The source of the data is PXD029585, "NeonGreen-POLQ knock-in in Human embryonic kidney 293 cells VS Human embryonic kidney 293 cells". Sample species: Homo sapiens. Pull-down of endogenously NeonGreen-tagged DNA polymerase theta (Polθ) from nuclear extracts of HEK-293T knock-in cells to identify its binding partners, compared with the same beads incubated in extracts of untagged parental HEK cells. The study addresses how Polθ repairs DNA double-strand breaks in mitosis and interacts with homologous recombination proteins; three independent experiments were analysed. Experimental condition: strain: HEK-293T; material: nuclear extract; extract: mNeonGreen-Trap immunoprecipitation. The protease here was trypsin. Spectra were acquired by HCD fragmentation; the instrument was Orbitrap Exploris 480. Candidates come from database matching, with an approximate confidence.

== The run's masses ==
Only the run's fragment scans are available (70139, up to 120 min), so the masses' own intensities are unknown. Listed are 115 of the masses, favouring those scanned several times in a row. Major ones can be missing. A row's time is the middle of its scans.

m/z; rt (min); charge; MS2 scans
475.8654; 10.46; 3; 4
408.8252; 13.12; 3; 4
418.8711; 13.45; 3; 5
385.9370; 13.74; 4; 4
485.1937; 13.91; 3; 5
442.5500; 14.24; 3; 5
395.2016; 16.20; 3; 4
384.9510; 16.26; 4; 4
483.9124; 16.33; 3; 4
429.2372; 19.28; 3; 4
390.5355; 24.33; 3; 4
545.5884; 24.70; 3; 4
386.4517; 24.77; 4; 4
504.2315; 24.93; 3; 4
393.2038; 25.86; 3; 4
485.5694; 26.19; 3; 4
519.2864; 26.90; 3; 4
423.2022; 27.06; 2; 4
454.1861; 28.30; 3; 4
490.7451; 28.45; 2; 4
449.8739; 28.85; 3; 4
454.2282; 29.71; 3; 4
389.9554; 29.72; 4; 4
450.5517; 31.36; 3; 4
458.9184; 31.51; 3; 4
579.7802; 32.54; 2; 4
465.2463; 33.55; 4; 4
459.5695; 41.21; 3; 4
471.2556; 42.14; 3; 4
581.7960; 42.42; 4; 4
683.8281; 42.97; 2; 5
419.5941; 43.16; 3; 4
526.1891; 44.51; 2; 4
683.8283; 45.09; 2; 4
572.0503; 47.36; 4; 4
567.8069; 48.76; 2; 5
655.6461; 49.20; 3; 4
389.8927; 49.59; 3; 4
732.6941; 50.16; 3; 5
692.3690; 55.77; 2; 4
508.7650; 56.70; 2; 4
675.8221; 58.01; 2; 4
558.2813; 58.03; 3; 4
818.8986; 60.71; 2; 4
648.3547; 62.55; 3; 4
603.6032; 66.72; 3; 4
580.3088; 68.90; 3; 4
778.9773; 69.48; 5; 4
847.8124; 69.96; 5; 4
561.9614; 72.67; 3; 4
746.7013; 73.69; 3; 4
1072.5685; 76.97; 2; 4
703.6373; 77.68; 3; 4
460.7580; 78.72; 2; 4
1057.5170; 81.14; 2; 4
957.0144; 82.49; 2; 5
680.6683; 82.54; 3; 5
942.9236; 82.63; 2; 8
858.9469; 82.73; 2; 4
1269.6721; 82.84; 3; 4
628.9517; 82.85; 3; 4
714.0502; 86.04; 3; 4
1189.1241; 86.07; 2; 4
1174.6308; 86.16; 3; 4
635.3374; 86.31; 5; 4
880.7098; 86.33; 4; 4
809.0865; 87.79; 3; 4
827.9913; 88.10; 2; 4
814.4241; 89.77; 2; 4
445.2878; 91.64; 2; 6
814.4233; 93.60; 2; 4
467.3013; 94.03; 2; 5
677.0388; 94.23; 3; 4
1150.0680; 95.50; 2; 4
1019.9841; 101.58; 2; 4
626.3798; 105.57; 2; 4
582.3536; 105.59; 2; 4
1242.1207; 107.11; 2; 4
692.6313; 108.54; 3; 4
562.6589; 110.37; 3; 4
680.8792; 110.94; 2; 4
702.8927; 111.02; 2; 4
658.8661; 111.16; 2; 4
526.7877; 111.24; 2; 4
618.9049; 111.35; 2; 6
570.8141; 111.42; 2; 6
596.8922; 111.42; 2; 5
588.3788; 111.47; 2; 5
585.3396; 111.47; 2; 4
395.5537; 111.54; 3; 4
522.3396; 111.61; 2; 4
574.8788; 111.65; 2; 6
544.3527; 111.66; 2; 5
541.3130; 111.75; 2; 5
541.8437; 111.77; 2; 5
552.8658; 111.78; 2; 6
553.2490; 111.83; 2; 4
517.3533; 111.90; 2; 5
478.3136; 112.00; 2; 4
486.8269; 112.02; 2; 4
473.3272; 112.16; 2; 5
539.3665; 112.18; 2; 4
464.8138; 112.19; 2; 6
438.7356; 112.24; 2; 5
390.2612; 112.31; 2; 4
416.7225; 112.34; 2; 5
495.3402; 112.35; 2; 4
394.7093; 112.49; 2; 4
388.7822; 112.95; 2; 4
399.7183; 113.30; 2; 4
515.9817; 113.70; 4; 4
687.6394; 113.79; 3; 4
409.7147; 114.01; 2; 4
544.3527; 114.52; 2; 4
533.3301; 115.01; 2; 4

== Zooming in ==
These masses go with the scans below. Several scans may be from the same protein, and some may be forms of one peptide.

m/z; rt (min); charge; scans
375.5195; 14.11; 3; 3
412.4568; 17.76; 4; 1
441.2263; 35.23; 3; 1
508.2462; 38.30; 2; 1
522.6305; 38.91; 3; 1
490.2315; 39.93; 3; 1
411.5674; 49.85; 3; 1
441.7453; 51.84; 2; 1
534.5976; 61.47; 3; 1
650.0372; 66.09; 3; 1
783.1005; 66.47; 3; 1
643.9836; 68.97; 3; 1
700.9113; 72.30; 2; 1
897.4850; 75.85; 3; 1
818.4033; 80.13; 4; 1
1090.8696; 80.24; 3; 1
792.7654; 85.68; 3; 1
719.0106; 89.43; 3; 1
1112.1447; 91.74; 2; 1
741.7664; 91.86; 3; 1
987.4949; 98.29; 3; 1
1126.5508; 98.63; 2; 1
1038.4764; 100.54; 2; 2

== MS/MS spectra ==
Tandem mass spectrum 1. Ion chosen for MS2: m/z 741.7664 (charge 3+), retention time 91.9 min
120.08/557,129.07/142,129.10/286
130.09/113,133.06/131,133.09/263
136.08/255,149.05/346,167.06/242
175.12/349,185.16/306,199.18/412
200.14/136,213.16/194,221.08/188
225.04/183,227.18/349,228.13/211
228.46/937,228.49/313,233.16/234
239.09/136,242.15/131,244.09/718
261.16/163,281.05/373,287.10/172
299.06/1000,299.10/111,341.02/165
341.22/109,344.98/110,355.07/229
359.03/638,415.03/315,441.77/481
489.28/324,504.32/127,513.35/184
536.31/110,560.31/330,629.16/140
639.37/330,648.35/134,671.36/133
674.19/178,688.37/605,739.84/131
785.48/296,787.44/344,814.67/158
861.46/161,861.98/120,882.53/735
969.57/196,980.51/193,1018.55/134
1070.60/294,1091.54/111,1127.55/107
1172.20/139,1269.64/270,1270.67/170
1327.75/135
Possible sequences: {"LIASSPTLISGITSPPLLDSIK": 0.90}
Peaks accounted for:
129.10 y1-H2O
130.09 y1-NH3
199.18 a2
227.18 b2
441.77 y8^2+
785.48 y7
882.53 y8
969.57 y9
1070.60 y10
1327.75 y13

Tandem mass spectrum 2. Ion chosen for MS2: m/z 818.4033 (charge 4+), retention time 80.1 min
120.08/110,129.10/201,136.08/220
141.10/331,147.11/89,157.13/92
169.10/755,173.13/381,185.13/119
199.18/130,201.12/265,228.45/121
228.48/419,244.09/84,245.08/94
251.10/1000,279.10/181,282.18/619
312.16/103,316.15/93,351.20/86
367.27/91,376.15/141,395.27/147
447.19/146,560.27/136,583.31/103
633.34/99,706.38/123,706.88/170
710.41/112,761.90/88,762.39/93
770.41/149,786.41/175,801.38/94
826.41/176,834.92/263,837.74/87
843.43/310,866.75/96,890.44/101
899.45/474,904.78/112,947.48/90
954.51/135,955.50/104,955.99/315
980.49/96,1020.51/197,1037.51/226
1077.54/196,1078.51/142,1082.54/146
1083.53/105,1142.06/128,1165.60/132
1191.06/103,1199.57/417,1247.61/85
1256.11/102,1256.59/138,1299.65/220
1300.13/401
Possible sequences: no peptide assigned

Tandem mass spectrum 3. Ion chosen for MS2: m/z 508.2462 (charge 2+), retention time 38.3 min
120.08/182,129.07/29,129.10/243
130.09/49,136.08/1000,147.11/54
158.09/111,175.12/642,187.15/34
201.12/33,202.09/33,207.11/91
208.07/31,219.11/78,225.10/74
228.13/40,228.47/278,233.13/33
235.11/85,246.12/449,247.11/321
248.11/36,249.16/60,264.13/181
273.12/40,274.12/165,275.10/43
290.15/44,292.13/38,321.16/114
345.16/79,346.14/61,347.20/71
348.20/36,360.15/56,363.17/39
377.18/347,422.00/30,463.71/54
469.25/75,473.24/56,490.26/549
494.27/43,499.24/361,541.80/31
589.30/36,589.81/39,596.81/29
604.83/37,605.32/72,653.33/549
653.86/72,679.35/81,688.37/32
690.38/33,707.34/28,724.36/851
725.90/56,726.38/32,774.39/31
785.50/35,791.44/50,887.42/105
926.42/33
Possible sequences: {"QYAYLSDR": 0.99}
Peaks accounted for:
136.08 immonium Y
158.09 y1-NH3
175.12 y1
201.12 internal LS
207.11 internal YA-CO
235.11 internal YA
264.13 a2
273.12 y2-NH3
274.12 b2-H2O
275.10 b2-NH3
290.15 y2
292.13 b2
345.16 b3-H2O
346.14 b3-NH3
360.15 y3-NH3
377.18 y3
490.26 y4
499.24 prec-H2O^2+
653.33 y5
707.34 y6-NH3
724.36 y6
887.42 y7

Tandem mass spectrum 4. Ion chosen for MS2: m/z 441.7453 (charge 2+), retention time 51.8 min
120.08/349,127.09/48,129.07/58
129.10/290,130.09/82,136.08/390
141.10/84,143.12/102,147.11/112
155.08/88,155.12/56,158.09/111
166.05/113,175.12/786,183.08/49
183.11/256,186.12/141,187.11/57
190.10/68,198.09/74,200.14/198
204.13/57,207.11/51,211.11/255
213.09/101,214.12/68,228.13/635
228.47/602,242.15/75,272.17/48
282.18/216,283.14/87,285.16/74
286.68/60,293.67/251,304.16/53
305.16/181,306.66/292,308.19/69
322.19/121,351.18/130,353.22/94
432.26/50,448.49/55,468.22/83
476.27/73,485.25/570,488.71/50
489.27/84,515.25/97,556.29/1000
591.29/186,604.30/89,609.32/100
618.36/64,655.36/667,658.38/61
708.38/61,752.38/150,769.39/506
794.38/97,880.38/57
Possible sequences: {"LNVAYFR": 0.99}
Peaks accounted for:
120.08 immonium F
136.08 immonium Y
158.09 y1-NH3
175.12 y1
186.12 internal NV-CO
200.14 a2
211.11 b2-NH3
214.12 internal NV
228.13 b2
305.16 y2-NH3
322.19 y2
468.22 y3-NH3
485.25 y3
556.29 y4
655.36 y5
708.38 b6
752.38 y6-NH3
769.39 y6

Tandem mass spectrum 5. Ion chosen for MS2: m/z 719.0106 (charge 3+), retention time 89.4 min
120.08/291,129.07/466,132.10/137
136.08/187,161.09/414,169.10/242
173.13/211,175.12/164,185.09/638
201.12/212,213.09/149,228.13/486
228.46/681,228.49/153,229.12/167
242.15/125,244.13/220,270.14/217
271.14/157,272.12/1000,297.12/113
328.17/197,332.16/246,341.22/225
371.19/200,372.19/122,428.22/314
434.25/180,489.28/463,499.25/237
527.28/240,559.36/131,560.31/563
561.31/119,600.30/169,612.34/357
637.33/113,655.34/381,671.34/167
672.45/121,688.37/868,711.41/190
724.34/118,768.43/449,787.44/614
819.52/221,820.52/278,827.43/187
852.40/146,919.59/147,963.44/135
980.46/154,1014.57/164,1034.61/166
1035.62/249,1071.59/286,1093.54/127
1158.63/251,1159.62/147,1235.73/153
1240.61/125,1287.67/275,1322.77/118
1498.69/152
Possible sequences: {"DPPAYIEEFLQQYNHYK": 0.90}
Peaks accounted for:
120.08 immonium F
136.08 immonium Y
185.09 a2
213.09 b2
724.34 y5
852.40 y6
963.44 y7-NH3
980.46 y7
1093.54 y8
1240.61 y9
1498.69 y11

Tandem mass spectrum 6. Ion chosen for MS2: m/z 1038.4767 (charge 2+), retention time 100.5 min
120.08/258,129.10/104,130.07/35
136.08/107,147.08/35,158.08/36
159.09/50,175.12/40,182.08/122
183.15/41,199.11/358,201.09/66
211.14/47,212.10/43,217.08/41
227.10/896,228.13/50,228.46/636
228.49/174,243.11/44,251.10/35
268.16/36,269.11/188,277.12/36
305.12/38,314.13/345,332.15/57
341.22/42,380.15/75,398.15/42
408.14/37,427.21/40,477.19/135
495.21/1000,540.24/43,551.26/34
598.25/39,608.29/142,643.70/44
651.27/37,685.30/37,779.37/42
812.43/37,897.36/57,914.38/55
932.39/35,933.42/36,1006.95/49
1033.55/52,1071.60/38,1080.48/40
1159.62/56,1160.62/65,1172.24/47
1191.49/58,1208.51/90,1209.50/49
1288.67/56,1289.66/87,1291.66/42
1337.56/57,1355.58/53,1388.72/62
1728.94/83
Possible sequences: {"QNVTDGSTEFEFIIPESY": 0.99}
Peaks accounted for:
120.08 immonium F
136.08 immonium Y
182.08 y1
243.11 b2
251.10 y2-H2O
269.11 y2
314.13 internal PES
380.15 y3-H2O
398.15 y3
477.19 y4-H2O
495.21 y4
540.24 b5-H2O
598.25 b6-NH3
608.29 y5
914.38 b9-H2O
932.39 b9
1191.49 b11-NH3
1208.51 b11
1337.56 b12-H2O
1355.58 b12

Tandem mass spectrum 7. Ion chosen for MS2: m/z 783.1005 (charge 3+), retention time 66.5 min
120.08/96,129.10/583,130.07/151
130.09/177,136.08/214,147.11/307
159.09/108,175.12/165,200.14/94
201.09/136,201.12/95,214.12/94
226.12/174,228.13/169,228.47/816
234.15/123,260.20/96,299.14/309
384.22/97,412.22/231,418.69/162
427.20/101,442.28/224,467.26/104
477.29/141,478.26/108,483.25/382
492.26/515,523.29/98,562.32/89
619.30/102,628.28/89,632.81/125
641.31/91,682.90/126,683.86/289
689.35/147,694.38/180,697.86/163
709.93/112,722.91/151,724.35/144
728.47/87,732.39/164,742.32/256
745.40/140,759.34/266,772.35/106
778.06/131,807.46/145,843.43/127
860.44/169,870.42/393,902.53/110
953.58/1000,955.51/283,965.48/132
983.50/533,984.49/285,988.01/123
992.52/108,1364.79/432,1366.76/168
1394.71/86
Possible sequences: {"(ac)-SNRNNNKLPSNLPQLQNLIK": 0.99}
Peaks accounted for:
129.10 y1-H2O
130.09 y1-NH3
147.11 y1
200.14 internal NL-CO
226.12 internal PQ
228.13 internal NL
260.20 y2
299.14 internal PSN
412.22 internal LPSN
427.20 b7-NH3^2+
477.29 y8^2+
483.25 b8-H2O^2+
492.26 b8^2+
628.28 b5
632.81 b11-NH3^2+
641.31 b11^2+
682.90 y12^2+
689.35 b12-NH3^2+
694.38 internal PQLQNL
697.86 b12^2+
728.47 y6
742.32 b6
870.42 b7
953.58 y8
955.51 a8
983.50 b8
988.01 b17^2+
1364.79 y12
1394.71 b12

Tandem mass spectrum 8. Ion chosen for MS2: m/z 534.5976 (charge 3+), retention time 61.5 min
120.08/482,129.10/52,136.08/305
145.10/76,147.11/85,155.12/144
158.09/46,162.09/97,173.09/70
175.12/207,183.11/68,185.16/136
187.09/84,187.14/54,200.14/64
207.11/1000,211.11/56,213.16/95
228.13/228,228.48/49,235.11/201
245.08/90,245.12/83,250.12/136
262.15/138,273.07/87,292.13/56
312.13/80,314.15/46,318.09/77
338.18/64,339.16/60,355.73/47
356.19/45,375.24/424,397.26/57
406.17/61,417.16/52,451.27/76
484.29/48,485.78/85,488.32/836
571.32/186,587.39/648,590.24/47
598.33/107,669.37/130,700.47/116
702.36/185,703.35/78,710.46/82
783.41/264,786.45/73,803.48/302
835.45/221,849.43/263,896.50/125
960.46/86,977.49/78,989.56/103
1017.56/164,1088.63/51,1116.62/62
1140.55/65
Possible sequences: {"SFINYQFMSSHIK": 0.99}
Peaks accounted for:
120.08 immonium F
129.10 y1-H2O
136.08 immonium Y
147.11 y1
207.11 a2
235.11 b2
312.13 internal SSH
397.26 y3
406.17 internal NYQ
484.29 y4
571.32 y5
702.36 y6
849.43 y7
960.46 y8-NH3
977.49 y8
1140.55 y9
Likely co-fragmented peptide: ATLNAFLYR [z=2] - b2 173.09, y1 175.12, y2 338.18, y3 451.27, y4 598.33, y5 669.37, y6 783.41, y7 896.50

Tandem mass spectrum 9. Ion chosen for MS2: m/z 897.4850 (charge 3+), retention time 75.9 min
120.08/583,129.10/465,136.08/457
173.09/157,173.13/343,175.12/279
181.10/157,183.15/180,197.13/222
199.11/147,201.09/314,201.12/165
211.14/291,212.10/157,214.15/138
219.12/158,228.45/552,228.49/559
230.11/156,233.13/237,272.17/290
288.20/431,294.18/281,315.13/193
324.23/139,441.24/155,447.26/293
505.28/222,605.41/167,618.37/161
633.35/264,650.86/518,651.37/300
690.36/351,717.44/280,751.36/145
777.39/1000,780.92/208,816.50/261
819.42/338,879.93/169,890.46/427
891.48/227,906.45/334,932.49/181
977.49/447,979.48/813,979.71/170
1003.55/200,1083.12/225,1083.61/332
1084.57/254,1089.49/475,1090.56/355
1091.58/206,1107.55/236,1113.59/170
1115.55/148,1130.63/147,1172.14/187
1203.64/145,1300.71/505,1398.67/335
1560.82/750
Possible sequences: {"AENPGGPPVLVVPYPILASGETAKEGK": 0.90}
Peaks accounted for:
129.10 y1-H2O
136.08 immonium Y
173.09 a2
201.09 b2
212.10 internal PGG
294.18 internal PPV
315.13 b3
633.35 y6
650.86 y13^2+
780.92 y15^2+
819.42 y8
891.48 prec-H2O^3+
906.45 y9
932.49 b10
977.49 y10
1083.12 y21^2+
1090.56 y11
1113.59 b12-NH3
1130.63 b12
1203.64 y12
1300.71 y13
1560.82 y15

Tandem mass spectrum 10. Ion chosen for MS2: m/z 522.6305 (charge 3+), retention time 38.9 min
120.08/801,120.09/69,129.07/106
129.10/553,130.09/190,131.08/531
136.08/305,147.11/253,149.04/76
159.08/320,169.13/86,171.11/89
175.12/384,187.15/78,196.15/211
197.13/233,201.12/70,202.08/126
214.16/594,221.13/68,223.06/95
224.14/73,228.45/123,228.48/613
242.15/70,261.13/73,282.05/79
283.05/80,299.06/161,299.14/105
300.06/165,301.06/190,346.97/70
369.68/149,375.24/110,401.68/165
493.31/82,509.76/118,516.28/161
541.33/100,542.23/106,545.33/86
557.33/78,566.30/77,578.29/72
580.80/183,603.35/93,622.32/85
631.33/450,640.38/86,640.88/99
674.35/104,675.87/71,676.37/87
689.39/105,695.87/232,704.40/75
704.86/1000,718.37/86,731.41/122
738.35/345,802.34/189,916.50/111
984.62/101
Possible sequences: {"GTQASHQVLRDILK": 0.90}
Peaks accounted for:
129.10 y1-H2O
130.09 y1-NH3
131.08 a2
147.11 y1
159.08 b2
187.15 y3^2+
640.38 y11^2+
640.88 y11^2+ M+1
704.40 y12^2+
984.62 y8

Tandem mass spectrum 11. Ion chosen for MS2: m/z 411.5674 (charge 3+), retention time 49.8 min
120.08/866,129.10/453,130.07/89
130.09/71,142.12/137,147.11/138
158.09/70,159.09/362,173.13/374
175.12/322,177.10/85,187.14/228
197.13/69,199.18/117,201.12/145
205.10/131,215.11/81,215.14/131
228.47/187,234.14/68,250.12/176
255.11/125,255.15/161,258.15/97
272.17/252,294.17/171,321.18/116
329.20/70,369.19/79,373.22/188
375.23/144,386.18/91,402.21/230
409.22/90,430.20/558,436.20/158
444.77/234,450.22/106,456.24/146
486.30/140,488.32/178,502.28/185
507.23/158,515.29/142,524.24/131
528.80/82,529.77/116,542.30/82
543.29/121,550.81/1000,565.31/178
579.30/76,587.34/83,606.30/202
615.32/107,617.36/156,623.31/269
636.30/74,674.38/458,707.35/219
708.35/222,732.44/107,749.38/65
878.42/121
Possible sequences: {"LLKELWESSK": 0.90}
Peaks accounted for:
129.10 y1-H2O
130.09 y1-NH3
147.11 y1
159.09 immonium W
199.18 a2
234.14 y2
321.18 y3
450.22 y4
636.30 y5
749.38 y6
878.42 y7
Likely co-fragmented peptide: DRGTLPDRFVITPR [z=4] - y1 175.12, y2 272.17, y3 373.22, b4 430.20, y4 486.30, y6 732.44

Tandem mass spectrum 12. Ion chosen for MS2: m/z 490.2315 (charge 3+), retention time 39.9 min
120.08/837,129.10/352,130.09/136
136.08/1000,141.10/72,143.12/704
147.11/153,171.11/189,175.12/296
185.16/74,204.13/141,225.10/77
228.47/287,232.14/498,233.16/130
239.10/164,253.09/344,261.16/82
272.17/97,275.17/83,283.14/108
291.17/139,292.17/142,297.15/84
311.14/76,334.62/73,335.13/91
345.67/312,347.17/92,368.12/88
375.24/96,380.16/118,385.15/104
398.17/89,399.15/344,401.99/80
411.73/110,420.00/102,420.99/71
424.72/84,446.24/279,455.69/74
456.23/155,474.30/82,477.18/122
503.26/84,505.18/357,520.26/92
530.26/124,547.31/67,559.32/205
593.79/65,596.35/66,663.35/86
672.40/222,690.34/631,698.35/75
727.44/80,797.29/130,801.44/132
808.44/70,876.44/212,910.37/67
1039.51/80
Possible sequences: {"HDDHYELIVDGR": 0.99}
Peaks accounted for:
136.08 immonium Y
175.12 y1
225.10 a2
232.14 y2
253.09 b2
334.62 b5^2+
347.17 y3
368.12 b3
399.15 b6^2+
446.24 y4
455.69 b7^2+
477.18 a4
505.18 b4
559.32 y5
672.40 y6
797.29 b6
801.44 y7
910.37 b7

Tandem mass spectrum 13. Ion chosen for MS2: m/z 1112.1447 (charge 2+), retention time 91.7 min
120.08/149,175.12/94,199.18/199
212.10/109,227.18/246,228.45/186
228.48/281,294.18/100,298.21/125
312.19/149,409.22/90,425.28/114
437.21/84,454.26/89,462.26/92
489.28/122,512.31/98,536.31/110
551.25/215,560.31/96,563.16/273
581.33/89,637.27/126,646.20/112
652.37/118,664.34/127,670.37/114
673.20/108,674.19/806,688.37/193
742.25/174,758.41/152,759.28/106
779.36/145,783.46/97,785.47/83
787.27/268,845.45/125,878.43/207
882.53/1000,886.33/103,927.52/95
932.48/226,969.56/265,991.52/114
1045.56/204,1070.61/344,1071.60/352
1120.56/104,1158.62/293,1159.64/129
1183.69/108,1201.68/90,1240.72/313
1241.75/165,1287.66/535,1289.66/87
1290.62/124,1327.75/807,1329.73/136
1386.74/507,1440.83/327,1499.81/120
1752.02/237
The same neutral mass as scan 1, in a different charge state and at about the same time. The peaks in common include that scan's b2, y7, y8, y9, y10 and y13.
Possible sequences: {"LIASSPTLISGITSPPLLDSIK": 0.99}
Peaks accounted for:
199.18 a2
227.18 b2
294.18 internal PTL-H2O
298.21 b3
312.19 internal PTL
425.28 internal PTLI
454.26 b5-H2O
462.26 y4
512.31 internal PTLIS
536.31 internal PPLLD
652.37 b7-H2O
670.37 b7
783.46 b8
785.47 y7
882.53 y8
969.56 y9
1070.61 y10
1183.69 y11
1240.72 y12
1327.75 y13
1440.83 y14
1752.02 y17

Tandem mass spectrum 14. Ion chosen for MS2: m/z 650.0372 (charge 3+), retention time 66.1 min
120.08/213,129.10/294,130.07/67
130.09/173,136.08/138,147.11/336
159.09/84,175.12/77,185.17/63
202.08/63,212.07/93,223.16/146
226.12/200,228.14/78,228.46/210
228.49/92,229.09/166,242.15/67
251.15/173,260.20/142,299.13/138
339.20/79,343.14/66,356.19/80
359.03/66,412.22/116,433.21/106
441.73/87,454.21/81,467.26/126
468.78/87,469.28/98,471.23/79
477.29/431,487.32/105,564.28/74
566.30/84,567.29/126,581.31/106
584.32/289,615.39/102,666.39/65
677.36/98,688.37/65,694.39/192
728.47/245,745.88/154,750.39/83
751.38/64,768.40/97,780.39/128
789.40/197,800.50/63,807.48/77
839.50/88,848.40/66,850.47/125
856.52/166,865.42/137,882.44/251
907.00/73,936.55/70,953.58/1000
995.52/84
Compared with scan 7, this peptide measures about 399.19 Da lighter. Recurring here: scan 7's y1, y2, y6, y8 and y8^2+. Moved by the same mass, divided by the ion's charge: that scan's b5 to 229.09 (b2 here), b6 to 343.14 (b3 here), b7 to 471.23 (b4 here), b8 to 584.32 (b5 here), b11^2+ to 441.73 (b8^2+ here).
Possible sequences: {"NNNKLPSNLPQLQNLIK": 0.99}
Peaks accounted for:
129.10 y1-H2O
130.09 y1-NH3
147.11 y1
202.08 internal SN
212.07 b2-NH3
226.12 internal PQ
228.14 internal NL
229.09 b2
242.15 internal QL
260.20 y2
299.13 internal PSN
339.20 internal LPQ
343.14 b3
356.19 internal LQN
412.22 internal LPSN
433.21 b8-NH3^2+
441.73 b8^2+
454.21 b4-NH3
467.26 internal PQLQ
468.78 y8-NH3^2+
469.28 internal LQNL
471.23 b4
477.29 y8^2+
487.32 y4
566.30 b5-H2O
567.29 b5-NH3
581.31 internal PQLQN
584.32 b5
615.39 y5
694.39 internal PQLQNL
728.47 y6
750.39 b7-H2O
751.38 b7-NH3
768.40 b7
839.50 y7-NH3
856.52 y7
865.42 b8-NH3
882.44 b8
936.55 y8-NH3
953.58 y8
995.52 b9

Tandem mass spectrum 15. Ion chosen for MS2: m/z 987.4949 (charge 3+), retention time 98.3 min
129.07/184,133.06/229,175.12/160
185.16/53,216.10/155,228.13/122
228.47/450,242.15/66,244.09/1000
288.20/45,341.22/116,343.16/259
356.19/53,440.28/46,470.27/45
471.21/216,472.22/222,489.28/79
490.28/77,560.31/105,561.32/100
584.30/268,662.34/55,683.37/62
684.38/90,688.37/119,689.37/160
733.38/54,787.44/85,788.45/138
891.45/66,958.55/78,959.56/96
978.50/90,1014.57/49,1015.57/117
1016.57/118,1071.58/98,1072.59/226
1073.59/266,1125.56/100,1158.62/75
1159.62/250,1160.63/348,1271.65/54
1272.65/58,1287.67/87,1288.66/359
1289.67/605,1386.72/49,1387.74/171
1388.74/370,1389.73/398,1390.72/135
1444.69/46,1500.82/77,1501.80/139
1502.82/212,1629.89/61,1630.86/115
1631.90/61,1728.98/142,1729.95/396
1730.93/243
Possible sequences: {"LVSTFGVGLENVSNVSTMFSSAASESLAR": 0.90}
Peaks accounted for:
175.12 y1
185.16 a2
662.34 y6
733.38 y7
891.45 y9
978.50 y10
1125.56 y11
1444.69 y14

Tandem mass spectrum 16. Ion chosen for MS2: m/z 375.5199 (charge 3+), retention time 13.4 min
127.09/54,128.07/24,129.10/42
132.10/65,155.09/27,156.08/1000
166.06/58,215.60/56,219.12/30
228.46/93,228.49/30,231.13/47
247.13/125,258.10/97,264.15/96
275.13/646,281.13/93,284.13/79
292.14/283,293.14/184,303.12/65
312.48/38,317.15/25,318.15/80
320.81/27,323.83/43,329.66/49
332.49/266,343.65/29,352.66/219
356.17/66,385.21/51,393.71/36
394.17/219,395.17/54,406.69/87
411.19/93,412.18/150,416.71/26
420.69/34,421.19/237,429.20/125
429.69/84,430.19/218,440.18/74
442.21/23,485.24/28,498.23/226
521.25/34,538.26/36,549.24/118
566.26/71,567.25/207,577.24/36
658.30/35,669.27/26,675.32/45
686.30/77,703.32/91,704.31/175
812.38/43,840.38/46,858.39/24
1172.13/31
Possible sequences: no confident match

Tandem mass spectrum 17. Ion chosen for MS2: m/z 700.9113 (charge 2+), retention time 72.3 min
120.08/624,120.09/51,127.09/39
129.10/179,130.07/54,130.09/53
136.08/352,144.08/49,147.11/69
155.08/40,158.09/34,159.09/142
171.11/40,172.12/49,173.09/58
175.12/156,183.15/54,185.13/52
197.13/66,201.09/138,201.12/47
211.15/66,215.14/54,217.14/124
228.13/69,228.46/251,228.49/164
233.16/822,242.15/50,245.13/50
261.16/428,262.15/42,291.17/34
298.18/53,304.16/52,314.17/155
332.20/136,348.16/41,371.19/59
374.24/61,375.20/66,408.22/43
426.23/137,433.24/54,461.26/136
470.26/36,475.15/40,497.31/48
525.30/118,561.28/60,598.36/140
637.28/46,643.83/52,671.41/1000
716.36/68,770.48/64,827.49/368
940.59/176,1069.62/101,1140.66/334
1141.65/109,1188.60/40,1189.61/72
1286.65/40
Possible sequences: {"FIAELGVPLSQVK": 0.99}
Peaks accounted for:
120.08 immonium F
129.10 y1-H2O
130.09 y1-NH3
147.11 y1
171.11 internal LG
173.09 internal AE-CO
183.15 internal PL-CO
185.13 internal IA
197.13 internal VP
201.09 internal AE
201.12 internal LS
211.15 internal PL
228.13 internal QV
233.16 a2
261.16 b2
298.18 internal PLS
314.17 internal IAE
332.20 b3
371.19 internal AELG
374.24 y3
426.23 internal PLSQ
461.26 y4
525.30 internal PLSQV
671.41 y6
770.48 y7
827.49 y8
940.59 y9
1069.62 y10
1140.66 y11

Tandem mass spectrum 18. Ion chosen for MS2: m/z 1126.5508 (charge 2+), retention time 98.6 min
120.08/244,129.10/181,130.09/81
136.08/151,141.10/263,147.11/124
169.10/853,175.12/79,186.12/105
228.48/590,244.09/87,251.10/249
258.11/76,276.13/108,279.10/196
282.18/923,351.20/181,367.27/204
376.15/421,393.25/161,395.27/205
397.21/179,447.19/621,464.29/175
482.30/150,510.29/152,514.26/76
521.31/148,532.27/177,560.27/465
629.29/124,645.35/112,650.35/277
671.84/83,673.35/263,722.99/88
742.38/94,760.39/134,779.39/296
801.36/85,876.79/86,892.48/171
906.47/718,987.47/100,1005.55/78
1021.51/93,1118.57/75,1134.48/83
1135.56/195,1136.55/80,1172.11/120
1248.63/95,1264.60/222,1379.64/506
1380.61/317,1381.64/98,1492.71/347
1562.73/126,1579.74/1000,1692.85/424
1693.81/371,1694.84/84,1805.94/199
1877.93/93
Possible sequences: {"DYPALLSLDENELEEQFVK": 0.99}
Peaks accounted for:
120.08 immonium F
129.10 y1-H2O
130.09 y1-NH3
136.08 immonium Y
141.10 internal PA-CO
147.11 y1
169.10 internal PA
244.09 internal EN
251.10 a2
258.11 internal EQ
276.13 internal QF
279.10 b2
282.18 internal PAL
376.15 b3
393.25 y3
395.27 internal PALL
447.19 b4
482.30 internal PALLS
521.31 y4
532.27 a5
560.27 b5
650.35 y5
673.35 b6
742.38 b7-H2O
760.39 b7
779.39 y6
892.48 y7
1021.51 y8
1135.56 y9
1264.60 y10
1379.64 y11
1492.71 y12
1562.73 y13-NH3
1579.74 y13
1692.85 y14
1805.94 y15

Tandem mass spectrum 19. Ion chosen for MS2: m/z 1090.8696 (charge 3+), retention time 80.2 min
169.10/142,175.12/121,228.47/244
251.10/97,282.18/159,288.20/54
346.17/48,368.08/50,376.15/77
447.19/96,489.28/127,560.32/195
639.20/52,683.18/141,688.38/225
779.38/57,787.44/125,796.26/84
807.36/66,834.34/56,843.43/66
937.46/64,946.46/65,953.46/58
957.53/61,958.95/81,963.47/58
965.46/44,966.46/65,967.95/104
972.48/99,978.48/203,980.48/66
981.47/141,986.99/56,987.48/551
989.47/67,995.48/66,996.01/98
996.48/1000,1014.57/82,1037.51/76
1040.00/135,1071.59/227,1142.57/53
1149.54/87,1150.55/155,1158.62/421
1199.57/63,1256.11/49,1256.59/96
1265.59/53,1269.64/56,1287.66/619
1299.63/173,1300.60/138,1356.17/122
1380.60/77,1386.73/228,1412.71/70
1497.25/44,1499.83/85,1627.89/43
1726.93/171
Possible sequences: unidentified

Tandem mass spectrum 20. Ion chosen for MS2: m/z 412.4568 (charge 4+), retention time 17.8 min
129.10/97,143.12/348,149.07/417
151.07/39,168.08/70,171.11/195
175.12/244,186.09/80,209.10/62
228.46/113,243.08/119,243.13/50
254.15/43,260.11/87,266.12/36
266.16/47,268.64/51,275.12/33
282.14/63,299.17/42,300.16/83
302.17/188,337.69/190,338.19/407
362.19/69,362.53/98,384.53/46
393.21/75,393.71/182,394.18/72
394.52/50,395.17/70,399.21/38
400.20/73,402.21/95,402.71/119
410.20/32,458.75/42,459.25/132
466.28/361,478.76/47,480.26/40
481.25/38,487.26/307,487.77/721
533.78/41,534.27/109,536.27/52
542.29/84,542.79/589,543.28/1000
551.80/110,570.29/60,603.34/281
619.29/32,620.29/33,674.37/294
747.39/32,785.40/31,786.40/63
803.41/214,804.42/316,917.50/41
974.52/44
Possible sequences: unassigned

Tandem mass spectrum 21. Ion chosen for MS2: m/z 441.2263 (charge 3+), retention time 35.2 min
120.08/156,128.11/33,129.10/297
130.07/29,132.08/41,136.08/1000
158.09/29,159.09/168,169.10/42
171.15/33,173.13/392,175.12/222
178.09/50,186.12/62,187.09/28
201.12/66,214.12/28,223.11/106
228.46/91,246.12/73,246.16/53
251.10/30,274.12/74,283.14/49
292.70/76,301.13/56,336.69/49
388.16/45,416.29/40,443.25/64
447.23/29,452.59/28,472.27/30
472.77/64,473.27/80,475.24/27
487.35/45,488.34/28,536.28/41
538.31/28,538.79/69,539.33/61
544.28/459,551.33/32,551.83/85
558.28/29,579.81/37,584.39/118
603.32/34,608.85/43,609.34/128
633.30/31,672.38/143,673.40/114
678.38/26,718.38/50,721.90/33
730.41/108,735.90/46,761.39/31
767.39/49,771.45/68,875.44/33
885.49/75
Possible sequences: {"YSWNVKPNASR": 0.99}
Peaks accounted for:
136.08 immonium Y
158.09 y1-NH3
159.09 immonium W
175.12 y1
186.12 internal NV-CO
214.12 internal NV
223.11 a2
246.12 internal SW-CO
251.10 b2
274.12 internal SW
301.13 internal WN
336.69 y6^2+
388.16 internal SWN
443.25 y8^2+
447.23 y4
536.28 y9^2+
544.28 y5
579.81 y10^2+
672.38 y6
771.45 y7
875.44 b7
885.49 y8

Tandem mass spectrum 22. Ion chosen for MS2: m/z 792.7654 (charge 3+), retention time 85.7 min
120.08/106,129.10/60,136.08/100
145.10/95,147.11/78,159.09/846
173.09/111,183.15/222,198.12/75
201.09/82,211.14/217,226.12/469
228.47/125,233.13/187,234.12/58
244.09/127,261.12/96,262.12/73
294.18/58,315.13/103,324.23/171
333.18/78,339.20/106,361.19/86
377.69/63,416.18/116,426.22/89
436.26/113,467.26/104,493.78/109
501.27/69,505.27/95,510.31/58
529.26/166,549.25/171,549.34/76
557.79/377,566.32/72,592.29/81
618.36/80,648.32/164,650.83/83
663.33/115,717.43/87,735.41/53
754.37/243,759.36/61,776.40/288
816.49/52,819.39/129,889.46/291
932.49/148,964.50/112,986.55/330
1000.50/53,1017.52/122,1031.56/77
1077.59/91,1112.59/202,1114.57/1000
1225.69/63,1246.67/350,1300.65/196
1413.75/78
Against scan 9, the neutral mass is about 314.16 Da lighter. Recurring here: scan 9's b2, b3 and b10. Moved by the same mass, divided by the ion's charge: that scan's y8 to 505.27 (y5 here), y9 to 592.29 (y6 here), y10 to 663.33 (y7 here), y13 to 986.55 (y10 here), y13^2+ to 493.78 (y10^2+ here).
Possible sequences: {"AENPGGPPVLVVPYPILASGETAK": 0.90}
Peaks accounted for:
129.10 y1-H2O
136.08 immonium Y
147.11 y1
173.09 a2
201.09 b2
294.18 internal PPV
315.13 b3
324.23 internal PIL
493.78 y10^2+
505.27 y5
592.29 y6
663.33 y7
819.39 b9
932.49 b10
986.55 y10
1031.56 b11
1112.59 b12-H2O
1246.67 y12

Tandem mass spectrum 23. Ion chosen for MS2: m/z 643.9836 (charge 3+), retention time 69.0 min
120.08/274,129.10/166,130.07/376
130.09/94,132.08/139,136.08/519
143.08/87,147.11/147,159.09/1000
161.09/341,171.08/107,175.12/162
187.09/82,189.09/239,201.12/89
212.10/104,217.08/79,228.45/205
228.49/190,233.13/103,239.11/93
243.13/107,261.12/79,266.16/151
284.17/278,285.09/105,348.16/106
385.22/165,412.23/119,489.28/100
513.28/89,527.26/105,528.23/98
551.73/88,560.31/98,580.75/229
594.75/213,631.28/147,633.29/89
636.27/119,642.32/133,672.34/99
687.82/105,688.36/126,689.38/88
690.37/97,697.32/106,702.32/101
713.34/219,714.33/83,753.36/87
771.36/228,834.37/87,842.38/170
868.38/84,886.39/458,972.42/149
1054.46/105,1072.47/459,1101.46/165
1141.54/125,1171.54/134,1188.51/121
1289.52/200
Possible sequences: {"QTLPYSVADLEWDAGHK": 0.90}
Peaks accounted for:
129.10 y1-H2O
130.09 y1-NH3
136.08 immonium Y
147.11 y1
159.09 immonium W
212.10 b2-H2O
266.16 y2-H2O
284.17 y2
348.16 internal PYS
412.23 y4
527.26 y5
633.29 internal PYSVAD
672.34 b6-H2O
713.34 y6
842.38 y7
1141.54 y10

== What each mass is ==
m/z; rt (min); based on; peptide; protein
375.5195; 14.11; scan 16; unlabelled; -
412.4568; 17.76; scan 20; unlabelled; -
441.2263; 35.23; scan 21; YSWNVKPNASR; DUSP11
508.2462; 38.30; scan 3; QYAYLSDR; ZBTB33
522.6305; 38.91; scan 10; GTQASHQVLRDILK; TRRAP
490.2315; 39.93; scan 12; HDDHYELIVDGR; ZBTB33
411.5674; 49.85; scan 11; LLKELWESSK; MTRFR
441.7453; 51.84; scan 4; LNVAYFR; TRRAP
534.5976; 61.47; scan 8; SFINYQFMSSHIK; ZBTB33
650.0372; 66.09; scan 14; NNNKLPSNLPQLQNLIK; SDAD1
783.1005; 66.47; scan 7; (ac)-SNRNNNKLPSNLPQLQNLIK; SDAD1
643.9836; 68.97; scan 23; QTLPYSVADLEWDAGHK; MTF2
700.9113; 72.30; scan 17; FIAELGVPLSQVK; ZBTB33
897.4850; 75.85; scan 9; AENPGGPPVLVVPYPILASGETAKEGK; ZNF362
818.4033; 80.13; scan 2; unlabelled; -
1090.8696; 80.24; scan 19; unlabelled; -
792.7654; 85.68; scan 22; AENPGGPPVLVVPYPILASGETAK; ZNF362
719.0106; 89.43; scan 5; DPPAYIEEFLQQYNHYK; SDAD1
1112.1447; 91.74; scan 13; LIASSPTLISGITSPPLLDSIK; ZNF362
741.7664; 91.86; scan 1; LIASSPTLISGITSPPLLDSIK; ZNF362
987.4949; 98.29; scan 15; LVSTFGVGLENVSNVSTMFSSAASESLAR; TRRAP
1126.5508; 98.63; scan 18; DYPALLSLDENELEEQFVK; MTRFR
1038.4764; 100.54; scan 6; QNVTDGSTEFEFIIPESY; ZBTB33

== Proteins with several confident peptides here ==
- Scans 1, 9, 13 and 22: 3 peptides of Zinc finger protein 362 (ZNF362, Q5T0B9). These scans cover residues 156-177 and 199-225 of its 420 residues.
- Scans 3, 6, 8, 12 and 17: 5 peptides of Transcriptional regulator Kaiso (ZBTB33, Q86T24). These scans cover residues 112-124, 480-491, 558-570, 596-603 and 655-672 of its 672 residues.
- Scans 4, 10 and 15: 3 peptides of Transformation/transcription domain-associated protein (TRRAP, Q9Y4A5). These scans cover residues 3374-3402, 3626-3639 and 3705-3711 of its 3859 residues.
- Scans 5, 7 and 14: 3 peptides of Protein SDA1 homolog (SDAD1, Q9NVU7). These scans cover residues 2-21 and 23-39 of its 687 residues.
- Scans 11 and 18: 2 peptides of Mitochondrial translation release factor in rescue (MTRFR, Q9H3J6). These scans cover residues 48-66 and 154-163 of its 166 residues.